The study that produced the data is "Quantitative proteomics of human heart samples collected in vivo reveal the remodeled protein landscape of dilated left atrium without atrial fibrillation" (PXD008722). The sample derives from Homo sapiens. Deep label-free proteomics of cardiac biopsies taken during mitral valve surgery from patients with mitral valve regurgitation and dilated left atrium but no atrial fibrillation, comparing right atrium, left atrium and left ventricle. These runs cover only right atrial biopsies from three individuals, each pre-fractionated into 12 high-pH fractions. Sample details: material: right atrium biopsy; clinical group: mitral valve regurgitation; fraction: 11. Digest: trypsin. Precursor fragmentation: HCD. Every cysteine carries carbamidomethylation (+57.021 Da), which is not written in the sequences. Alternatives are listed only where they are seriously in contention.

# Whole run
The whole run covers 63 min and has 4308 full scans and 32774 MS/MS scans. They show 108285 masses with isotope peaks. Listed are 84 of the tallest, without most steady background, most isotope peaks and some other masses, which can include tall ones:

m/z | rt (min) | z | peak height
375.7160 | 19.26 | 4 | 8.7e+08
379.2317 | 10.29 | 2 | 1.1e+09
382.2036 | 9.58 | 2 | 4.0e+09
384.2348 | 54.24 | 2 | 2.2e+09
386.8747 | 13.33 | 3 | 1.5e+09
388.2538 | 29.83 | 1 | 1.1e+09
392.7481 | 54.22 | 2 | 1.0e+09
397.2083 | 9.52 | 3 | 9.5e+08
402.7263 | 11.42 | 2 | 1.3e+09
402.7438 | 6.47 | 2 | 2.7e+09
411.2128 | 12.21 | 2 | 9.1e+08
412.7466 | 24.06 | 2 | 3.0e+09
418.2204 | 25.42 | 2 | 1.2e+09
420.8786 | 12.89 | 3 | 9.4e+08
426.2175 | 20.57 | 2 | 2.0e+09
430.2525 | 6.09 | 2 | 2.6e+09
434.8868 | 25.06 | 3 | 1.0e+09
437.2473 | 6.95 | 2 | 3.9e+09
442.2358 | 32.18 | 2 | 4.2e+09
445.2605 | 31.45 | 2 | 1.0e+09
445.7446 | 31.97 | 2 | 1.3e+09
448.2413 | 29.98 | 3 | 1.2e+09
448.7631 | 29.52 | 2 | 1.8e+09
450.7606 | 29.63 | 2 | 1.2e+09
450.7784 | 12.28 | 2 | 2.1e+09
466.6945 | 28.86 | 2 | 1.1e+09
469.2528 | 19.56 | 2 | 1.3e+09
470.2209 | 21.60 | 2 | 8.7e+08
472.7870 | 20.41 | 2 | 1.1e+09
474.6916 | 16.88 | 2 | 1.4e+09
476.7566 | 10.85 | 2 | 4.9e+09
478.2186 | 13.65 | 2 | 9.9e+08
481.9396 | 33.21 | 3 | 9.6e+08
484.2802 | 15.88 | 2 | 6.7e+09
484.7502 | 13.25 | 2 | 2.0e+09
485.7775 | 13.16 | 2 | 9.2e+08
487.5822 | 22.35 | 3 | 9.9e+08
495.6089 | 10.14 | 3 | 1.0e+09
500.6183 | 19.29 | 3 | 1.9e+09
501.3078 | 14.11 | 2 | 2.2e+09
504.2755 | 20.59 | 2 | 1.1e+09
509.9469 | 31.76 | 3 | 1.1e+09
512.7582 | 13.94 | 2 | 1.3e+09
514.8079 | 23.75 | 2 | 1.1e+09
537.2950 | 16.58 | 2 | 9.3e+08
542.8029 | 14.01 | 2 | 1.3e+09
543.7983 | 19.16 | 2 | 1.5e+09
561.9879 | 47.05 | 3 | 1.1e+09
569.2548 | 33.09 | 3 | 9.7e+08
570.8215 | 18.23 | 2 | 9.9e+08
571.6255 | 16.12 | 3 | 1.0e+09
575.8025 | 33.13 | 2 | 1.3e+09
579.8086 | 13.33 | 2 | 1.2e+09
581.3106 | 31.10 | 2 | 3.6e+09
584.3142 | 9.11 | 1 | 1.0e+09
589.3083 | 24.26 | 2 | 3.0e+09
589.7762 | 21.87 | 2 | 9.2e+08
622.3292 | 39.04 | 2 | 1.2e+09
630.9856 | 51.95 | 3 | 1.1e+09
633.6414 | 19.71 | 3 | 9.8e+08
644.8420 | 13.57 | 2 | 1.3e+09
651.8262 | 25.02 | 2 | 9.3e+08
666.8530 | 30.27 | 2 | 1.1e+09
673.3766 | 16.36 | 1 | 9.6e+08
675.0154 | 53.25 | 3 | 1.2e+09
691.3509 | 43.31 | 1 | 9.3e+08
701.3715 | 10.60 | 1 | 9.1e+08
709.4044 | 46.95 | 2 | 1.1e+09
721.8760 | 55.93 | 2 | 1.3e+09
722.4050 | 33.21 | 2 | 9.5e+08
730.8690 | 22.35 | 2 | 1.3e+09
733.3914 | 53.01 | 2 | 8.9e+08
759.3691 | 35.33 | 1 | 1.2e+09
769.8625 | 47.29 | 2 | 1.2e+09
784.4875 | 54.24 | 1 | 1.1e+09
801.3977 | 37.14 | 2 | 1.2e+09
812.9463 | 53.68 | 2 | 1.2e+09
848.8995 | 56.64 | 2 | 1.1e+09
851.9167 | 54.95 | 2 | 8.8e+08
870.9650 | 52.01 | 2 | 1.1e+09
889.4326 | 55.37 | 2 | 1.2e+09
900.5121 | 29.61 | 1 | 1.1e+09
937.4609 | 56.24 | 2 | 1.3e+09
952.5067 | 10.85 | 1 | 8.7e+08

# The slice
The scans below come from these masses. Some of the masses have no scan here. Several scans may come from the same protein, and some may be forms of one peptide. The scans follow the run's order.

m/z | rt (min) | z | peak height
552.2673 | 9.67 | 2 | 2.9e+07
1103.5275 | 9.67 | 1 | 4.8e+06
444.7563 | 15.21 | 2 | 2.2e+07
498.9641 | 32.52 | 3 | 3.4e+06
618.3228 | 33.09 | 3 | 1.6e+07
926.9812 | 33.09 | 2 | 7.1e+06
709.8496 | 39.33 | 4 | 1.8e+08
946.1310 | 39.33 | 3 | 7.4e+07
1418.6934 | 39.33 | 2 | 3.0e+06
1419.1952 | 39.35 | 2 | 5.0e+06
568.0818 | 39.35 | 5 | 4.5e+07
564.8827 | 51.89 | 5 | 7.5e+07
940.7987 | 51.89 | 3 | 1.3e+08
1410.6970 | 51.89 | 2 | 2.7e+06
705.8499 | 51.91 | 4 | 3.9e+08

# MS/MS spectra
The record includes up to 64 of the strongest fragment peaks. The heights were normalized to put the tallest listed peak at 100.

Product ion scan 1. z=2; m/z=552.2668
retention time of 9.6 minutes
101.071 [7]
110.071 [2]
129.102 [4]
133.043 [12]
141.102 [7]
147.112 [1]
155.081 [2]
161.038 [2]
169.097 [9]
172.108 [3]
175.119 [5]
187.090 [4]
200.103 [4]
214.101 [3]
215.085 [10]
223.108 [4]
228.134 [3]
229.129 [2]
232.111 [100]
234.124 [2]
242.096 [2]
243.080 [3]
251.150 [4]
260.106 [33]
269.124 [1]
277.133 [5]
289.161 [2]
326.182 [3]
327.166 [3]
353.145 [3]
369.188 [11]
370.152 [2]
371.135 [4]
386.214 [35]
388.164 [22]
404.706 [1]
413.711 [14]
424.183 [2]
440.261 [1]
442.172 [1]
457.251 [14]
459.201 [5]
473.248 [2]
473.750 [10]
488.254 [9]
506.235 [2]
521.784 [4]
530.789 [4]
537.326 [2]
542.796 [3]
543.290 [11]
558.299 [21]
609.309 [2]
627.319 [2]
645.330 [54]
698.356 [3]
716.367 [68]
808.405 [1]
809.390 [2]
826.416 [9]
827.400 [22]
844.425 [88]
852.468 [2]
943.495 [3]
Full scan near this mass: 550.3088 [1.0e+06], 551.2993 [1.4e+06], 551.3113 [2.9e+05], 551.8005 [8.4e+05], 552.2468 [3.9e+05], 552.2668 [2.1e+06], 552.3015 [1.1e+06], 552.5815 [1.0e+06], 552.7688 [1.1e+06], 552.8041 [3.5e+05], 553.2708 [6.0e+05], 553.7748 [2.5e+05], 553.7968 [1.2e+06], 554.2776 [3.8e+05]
Best candidate: CVQASTAPGGR (prob. 99%)
From: NADH dehydrogenase [ubiquinone] 1 alpha subcomplex assembly factor 8 (NDUFAF8, A1L188)
Ion assignments: 232.111: a_2, 844.425: y_9, 716.367: y_8, 645.330: y_7, 386.214: y_4, 260.106: b_2, 827.400: y_9-NH3, 388.164: b_3, 558.299: y_6, 413.711: y_9-H2O²⁺, 457.251: y_5, 133.043: a_1, 369.188: y_4-NH3, 826.416: y_9-H2O, 169.097: internal-AP, 141.102: internal-AP-CO, 101.071: immonium Q, 459.201: b_4, 175.119: y_1, 200.103: internal-QA, 371.135: b_3-NH3, 943.495: y_10, 698.356: y_8-H2O, 172.108: internal-QA-CO, 228.134: internal-VQ, 327.166: internal-TAPG, 370.152: b_3-H2O, 242.096: b_2-H2O, 627.319: y_7-H2O, 289.161: y_3, 155.081: internal-PG, 229.129: y_5²⁺, 442.172: b_4-NH3

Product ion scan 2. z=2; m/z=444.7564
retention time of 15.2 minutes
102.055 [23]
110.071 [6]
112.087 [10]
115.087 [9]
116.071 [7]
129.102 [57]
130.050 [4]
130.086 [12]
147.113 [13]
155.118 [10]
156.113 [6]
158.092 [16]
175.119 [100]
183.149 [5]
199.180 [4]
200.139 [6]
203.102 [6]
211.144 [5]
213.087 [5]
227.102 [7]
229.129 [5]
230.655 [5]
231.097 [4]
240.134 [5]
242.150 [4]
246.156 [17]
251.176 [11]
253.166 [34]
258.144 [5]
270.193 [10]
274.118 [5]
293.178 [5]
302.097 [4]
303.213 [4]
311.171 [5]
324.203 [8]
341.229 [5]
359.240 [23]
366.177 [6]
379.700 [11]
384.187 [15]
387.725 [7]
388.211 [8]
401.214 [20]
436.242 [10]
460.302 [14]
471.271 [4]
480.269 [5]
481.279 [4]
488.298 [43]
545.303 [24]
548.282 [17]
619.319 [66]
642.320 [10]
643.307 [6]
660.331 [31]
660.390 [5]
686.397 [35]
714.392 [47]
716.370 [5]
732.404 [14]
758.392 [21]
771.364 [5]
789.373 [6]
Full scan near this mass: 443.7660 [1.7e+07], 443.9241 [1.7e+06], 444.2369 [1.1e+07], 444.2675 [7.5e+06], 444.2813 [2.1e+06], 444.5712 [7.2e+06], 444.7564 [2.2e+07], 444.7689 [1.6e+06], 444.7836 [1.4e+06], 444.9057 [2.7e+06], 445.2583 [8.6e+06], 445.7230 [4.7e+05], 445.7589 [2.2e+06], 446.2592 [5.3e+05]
Best candidate: LRAFPER (prob. 99%)
From: NADH dehydrogenase [ubiquinone] 1 alpha subcomplex assembly factor 8 (NDUFAF8, A1L188)
Ion assignments: 175.119: y_1, 619.319: y_5, 714.392: b_6, 488.298: b_4, 686.397: a_6, 253.166: b_2-NH3, 102.055: immonium E, 758.392: y_6-NH3, 401.214: y_3, 548.282: y_4, 158.092: y_1-NH3, 384.187: y_3-NH3, 460.302: a_4, 379.700: y_6-NH3²⁺, 436.242: parent-NH3²⁺, 270.193: b_2, 112.087: immonium R-NH3, 324.203: b_3-NH3, 388.211: y_6²⁺, 227.102: internal-PE, 341.229: b_3, 293.178: b_5²⁺, 471.271: b_4-NH3

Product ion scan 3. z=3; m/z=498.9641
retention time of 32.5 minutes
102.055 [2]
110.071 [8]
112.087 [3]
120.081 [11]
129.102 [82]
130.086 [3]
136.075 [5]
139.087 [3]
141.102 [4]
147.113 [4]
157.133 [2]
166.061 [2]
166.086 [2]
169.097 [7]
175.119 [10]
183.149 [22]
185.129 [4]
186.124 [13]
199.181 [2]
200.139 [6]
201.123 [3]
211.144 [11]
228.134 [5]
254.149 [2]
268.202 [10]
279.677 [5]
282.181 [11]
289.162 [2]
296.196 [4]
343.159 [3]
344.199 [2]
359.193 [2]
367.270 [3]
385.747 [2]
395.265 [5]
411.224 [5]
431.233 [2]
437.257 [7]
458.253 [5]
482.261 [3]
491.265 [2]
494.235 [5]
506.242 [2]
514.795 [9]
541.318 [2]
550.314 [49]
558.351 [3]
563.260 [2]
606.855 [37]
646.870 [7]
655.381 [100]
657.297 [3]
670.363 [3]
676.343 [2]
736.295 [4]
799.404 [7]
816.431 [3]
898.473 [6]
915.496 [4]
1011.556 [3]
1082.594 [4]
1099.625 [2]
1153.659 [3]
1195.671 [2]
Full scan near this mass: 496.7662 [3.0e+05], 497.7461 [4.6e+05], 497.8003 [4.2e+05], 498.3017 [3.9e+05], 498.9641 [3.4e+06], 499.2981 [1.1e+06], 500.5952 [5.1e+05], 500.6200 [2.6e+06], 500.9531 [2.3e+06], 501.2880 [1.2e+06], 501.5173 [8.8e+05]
Best candidate: GKPLALVEEIRNR (prob. 99%)
From: Cancer-related nucleoside-triphosphatase (NTPCR, Q9BSD7)
Ion assignments: 655.381: y_11²⁺, 550.314: y_9²⁺, 606.855: y_10²⁺, 183.149: internal-PL-CO, 186.124: b_2, 211.144: internal-PL, 282.181: b_6-NH3²⁺, 175.119: y_1, 514.795: y_8²⁺, 646.870: y_11-NH3²⁺, 437.257: y_11³⁺, 799.404: y_6-NH3, 169.097: b_2-NH3, 898.473: y_7-NH3, 279.677: y_4²⁺, 458.253: y_7²⁺, 395.265: internal-PLAL, 1082.594: y_9-NH3, 185.129: internal-LA, 915.496: y_7, 816.431: y_6, 112.087: immonium R-NH3, 670.363: y_5-NH3, 1011.556: y_8-NH3, 558.351: y_4, 344.199: y_5²⁺, 157.133: internal-LA-CO, 102.055: immonium E, 1099.625: y_9, 541.318: y_4-NH3, 1195.671: y_10-NH3, 289.162: y_2

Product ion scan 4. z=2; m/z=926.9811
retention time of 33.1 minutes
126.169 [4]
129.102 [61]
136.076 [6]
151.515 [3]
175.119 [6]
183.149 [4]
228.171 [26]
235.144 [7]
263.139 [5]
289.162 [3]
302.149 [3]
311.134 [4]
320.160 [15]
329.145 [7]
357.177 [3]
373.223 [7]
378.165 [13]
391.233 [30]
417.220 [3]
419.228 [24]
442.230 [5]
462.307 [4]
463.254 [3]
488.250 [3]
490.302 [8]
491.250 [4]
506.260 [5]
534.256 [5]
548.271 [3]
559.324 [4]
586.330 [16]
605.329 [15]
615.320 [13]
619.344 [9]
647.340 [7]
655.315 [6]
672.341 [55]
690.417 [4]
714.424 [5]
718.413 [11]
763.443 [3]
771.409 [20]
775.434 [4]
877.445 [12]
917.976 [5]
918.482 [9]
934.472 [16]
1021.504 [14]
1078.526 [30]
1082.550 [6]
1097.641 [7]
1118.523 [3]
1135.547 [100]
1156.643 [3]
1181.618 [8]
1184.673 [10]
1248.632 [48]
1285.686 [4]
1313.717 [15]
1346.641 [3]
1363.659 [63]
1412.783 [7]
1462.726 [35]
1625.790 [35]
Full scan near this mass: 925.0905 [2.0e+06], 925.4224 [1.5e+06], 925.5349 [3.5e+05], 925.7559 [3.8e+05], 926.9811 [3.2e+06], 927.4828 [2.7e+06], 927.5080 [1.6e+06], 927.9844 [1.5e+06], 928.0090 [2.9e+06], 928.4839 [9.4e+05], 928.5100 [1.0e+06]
Best candidate: VKYVDLGGSYVGPTQNR (prob. 99%)
From: Amine oxidase [flavin-containing] B (MAOB, P27338)
Ion assignments: 1135.547: y_11, 1363.659: y_13, 672.341: y_6, 1248.632: y_12, 1625.790: y_15, 1462.726: y_14, 1078.526: y_10, 391.233: b_3, 228.171: b_2, 771.409: y_7, 934.472: y_8, 320.160: internal-YVG, 605.329: b_5, 1021.504: y_9, 615.320: y_5, 378.165: internal-YVD, 877.445: y_16²⁺, 718.413: b_6, 918.482: parent-H2O²⁺ isotope, 490.302: b_4, 1181.618: b_11, 373.223: b_3-H2O, 235.144: internal-YV-CO, 1082.550: b_10, 175.119: y_1, 136.076: immonium Y, 655.315: y_6-NH3, 506.260: internal-KYVD, 263.139: internal-YV, 917.976: parent-H2O²⁺, 775.434: b_7, 491.250: internal-YVDL, 462.307: a_4, 690.417: a_6, 289.162: y_2, 1346.641: y_13-NH3, 1118.523: y_11-NH3, 417.220: y_3

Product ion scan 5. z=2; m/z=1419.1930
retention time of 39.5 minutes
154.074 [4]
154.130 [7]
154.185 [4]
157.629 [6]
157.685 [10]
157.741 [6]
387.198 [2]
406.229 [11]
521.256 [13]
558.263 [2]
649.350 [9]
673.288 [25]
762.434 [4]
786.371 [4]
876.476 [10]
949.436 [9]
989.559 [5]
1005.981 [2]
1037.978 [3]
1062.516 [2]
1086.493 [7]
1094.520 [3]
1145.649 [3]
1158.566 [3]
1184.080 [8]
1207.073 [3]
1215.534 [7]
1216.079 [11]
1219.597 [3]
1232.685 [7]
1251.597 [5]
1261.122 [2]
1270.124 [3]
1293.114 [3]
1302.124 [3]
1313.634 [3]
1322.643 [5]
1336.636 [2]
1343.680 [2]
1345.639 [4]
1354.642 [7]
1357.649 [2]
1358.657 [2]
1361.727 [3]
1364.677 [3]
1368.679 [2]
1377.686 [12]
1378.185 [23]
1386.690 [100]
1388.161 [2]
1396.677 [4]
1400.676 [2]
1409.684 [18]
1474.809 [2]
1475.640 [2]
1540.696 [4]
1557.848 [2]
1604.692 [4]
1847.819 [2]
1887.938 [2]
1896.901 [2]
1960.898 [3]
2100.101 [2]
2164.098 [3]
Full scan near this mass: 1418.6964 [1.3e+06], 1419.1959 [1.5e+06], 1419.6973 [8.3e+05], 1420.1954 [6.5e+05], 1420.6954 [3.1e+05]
Best candidate: TREGNDLYHEM[+15.9949]IESGVINLKDATSK selected as M+1 (prob. 99%)
From: ATP synthase F(1) complex subunit beta, mitochondrial (ATP5F1B, P06576)
Ion assignments: 1386.690: parent-CH4SO²⁺, 673.288: b_6, 1409.684: parent-H2O²⁺, 521.256: y_5, 406.229: y_4, 1216.079: b_21²⁺, 876.476: y_8, 649.350: y_6, 949.436: b_8, 1215.534: b_10, 1232.685: y_12, 1086.493: b_9, 989.559: y_9, 1251.597: b_22²⁺, 762.434: y_7, 1604.692: b_13, 786.371: b_7, 1540.696: b_13-CH4SO, 1345.639: b_24²⁺, 1361.727: y_13, 1302.124: b_23²⁺, 1207.073: b_21-H2O²⁺, 1145.649: y_11, 1094.520: b_19²⁺, 1293.114: b_23-H2O²⁺, 1037.978: b_18²⁺, 1158.566: b_20²⁺, 2164.098: y_19, 1960.898: b_17, 387.198: b_3, 1847.819: b_16, 1336.636: b_24-H2O²⁺, 1474.809: y_14, 2100.101: y_19-CH4SO, 1557.848: y_15-CH4SO, 558.263: b_5, 1896.901: b_17-CH4SO, 1887.938: y_17

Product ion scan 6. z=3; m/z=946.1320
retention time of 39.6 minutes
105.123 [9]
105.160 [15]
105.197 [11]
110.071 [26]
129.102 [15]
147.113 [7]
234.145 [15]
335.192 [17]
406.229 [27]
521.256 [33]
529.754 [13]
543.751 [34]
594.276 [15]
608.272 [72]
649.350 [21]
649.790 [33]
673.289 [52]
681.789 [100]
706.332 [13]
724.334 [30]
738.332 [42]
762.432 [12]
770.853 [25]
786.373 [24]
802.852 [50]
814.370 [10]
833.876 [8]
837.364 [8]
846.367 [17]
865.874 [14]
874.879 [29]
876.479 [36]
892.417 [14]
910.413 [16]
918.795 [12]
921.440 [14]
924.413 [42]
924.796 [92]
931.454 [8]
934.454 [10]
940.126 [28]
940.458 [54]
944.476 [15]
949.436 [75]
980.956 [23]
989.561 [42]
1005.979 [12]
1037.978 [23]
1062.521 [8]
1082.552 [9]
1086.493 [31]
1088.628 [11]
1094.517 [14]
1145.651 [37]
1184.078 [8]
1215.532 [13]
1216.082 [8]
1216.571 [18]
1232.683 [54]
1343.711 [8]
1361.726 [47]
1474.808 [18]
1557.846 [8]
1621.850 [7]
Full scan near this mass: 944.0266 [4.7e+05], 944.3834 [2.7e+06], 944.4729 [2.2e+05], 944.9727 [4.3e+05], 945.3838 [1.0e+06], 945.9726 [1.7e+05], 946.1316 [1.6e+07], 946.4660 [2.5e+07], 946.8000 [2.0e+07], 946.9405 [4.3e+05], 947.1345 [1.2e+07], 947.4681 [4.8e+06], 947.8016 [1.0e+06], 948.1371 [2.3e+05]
Best candidate: TREGNDLYHEM[+15.9949]IESGVINLKDATSK (prob. 99%)
From: ATP synthase F(1) complex subunit beta, mitochondrial (ATP5F1B, P06576)
Ion assignments: 681.789: b_11²⁺, 924.796: parent-CH4SO³⁺, 949.436: b_8, 608.272: b_10²⁺, 940.458: parent-NH3³⁺, 1232.683: y_12, 673.289: b_6, 802.852: b_13²⁺, 1361.726: y_13, 924.413: b_16²⁺, 738.332: b_12²⁺, 989.561: y_9, 1145.651: y_11, 876.479: y_8, 543.751: b_9²⁺, 521.256: y_5, 1086.493: b_9, 874.879: b_15²⁺, 940.126: parent-H2O³⁺, 406.229: y_4, 110.071: immonium H, 786.373: b_7, 1037.978: b_18²⁺, 980.956: b_17²⁺, 649.350: y_6, 1474.808: y_14, 335.192: y_3, 846.367: b_14²⁺, 234.145: y_2, 944.476: y_17²⁺, 129.102: y_1-H2O, 921.440: a_8, 1094.517: b_19²⁺, 865.874: b_15-H2O²⁺, 1215.532: b_10, 762.432: y_7, 1088.628: y_10, 1082.552: y_19²⁺, 1216.082: b_21²⁺, 837.364: b_14-H2O²⁺, 1343.711: y_13-H2O, 1557.846: y_15-CH4SO, 1621.850: y_15, 147.113: y_1

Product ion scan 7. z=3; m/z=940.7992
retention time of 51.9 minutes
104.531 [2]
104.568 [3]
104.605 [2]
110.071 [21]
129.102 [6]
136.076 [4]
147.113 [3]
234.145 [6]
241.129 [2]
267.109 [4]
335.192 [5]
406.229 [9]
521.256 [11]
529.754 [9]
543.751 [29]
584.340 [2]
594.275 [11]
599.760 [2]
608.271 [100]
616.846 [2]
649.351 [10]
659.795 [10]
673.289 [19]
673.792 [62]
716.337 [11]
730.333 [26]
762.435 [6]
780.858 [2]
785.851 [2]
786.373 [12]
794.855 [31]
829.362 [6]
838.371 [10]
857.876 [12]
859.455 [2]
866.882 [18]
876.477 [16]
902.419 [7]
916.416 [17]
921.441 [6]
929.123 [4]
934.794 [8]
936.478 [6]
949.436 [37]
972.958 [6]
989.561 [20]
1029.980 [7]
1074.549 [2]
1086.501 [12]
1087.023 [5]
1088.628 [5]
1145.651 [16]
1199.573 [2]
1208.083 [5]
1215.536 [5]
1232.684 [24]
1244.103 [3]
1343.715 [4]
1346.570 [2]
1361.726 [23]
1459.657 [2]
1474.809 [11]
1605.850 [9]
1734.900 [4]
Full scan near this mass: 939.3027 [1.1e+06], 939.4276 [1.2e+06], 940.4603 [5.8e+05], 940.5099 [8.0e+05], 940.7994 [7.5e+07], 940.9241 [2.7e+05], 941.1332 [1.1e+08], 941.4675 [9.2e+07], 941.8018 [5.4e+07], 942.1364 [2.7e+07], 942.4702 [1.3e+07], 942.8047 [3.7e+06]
Relative to scan 6, this peptide measures about 16.00 Da lighter. The peaks in common include scan 6's y_7, y_8, y_9, y_10, y_11, y_12, y_13 and y_14. Moved by the same mass, divided by the ion's charge: scan 6's b_11²⁺ to 673.792, b_12²⁺ to 730.333, b_13²⁺ to 794.855, b_14²⁺ to 838.371, b_15²⁺ to 866.882.
Best candidate: TREGNDLYHEMIESGVINLKDATSK (prob. 99%)
From: ATP synthase F(1) complex subunit beta, mitochondrial (ATP5F1B, P06576)
Ion assignments: 608.271: b_10²⁺, 673.792: b_11²⁺, 949.436: b_8, 794.855: b_13²⁺, 543.751: b_9²⁺, 730.333: b_12²⁺, 1232.684: y_12, 1361.726: y_13, 110.071: immonium H, 989.561: y_9, 673.289: b_6, 866.882: b_15²⁺, 916.416: b_16²⁺, 1145.651: y_11, 876.477: y_8, 1086.501: b_9, 786.373: b_7, 857.876: b_15-H2O²⁺, 521.256: y_5, 1474.809: y_14, 649.351: y_6, 838.371: b_14²⁺, 406.229: y_4, 1605.850: y_15, 934.794: parent-H2O³⁺, 1029.980: b_18²⁺, 972.958: b_17²⁺, 234.145: y_2, 921.441: a_8, 762.435: y_7, 129.102: y_1-H2O, 829.362: b_14-H2O²⁺, 936.478: y_17²⁺, 335.192: y_3, 1088.628: y_10, 1208.083: b_21²⁺, 1215.536: b_10, 1343.715: y_13-H2O, 267.109: internal-HE, 1734.900: y_16, 136.076: immonium Y, 147.113: y_1, 241.129: b_2-NH3, 1346.570: b_11, 1199.573: b_21-NH3²⁺, 859.455: y_8-NH3, 599.760: b_10-NH3²⁺, 1074.549: y_19²⁺, 616.846: y_12²⁺, 1459.657: b_12, 785.851: b_13-H2O²⁺

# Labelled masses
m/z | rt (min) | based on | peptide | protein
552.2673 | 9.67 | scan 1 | CVQASTAPGGR | NDUFAF8
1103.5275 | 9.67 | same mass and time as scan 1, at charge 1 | CVQASTAPGGR | NDUFAF8
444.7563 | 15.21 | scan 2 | LRAFPER | NDUFAF8
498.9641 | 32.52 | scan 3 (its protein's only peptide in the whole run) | GKPLALVEEIRNR | NTPCR (rests on one peptide)
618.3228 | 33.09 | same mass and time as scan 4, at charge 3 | VKYVDLGGSYVGPTQNR | MAOB
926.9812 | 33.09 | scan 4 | VKYVDLGGSYVGPTQNR | MAOB
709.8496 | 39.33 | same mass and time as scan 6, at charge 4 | TREGNDLYHEM[+15.9949]IESGVINLKDATSK | ATP5F1B
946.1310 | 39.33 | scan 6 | TREGNDLYHEM[+15.9949]IESGVINLKDATSK | ATP5F1B
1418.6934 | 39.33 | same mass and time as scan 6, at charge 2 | TREGNDLYHEM[+15.9949]IESGVINLKDATSK | ATP5F1B
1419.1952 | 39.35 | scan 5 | TREGNDLYHEM[+15.9949]IESGVINLKDATSK selected as M+1 | ATP5F1B
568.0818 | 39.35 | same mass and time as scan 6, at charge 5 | TREGNDLYHEM[+15.9949]IESGVINLKDATSK | ATP5F1B
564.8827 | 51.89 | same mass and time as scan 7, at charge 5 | TREGNDLYHEMIESGVINLKDATSK | ATP5F1B
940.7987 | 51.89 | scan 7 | TREGNDLYHEMIESGVINLKDATSK | ATP5F1B
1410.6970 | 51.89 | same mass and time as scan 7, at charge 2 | TREGNDLYHEMIESGVINLKDATSK | ATP5F1B
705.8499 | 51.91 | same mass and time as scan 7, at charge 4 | TREGNDLYHEMIESGVINLKDATSK | ATP5F1B

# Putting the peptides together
- Scans 1 and 2: 2 peptides of NADH dehydrogenase [ubiquinone] 1 alpha subcomplex assembly factor 8 (NDUFAF8, A1L188). These scans cover residues 15-21 and 35-45 of its 74 residues.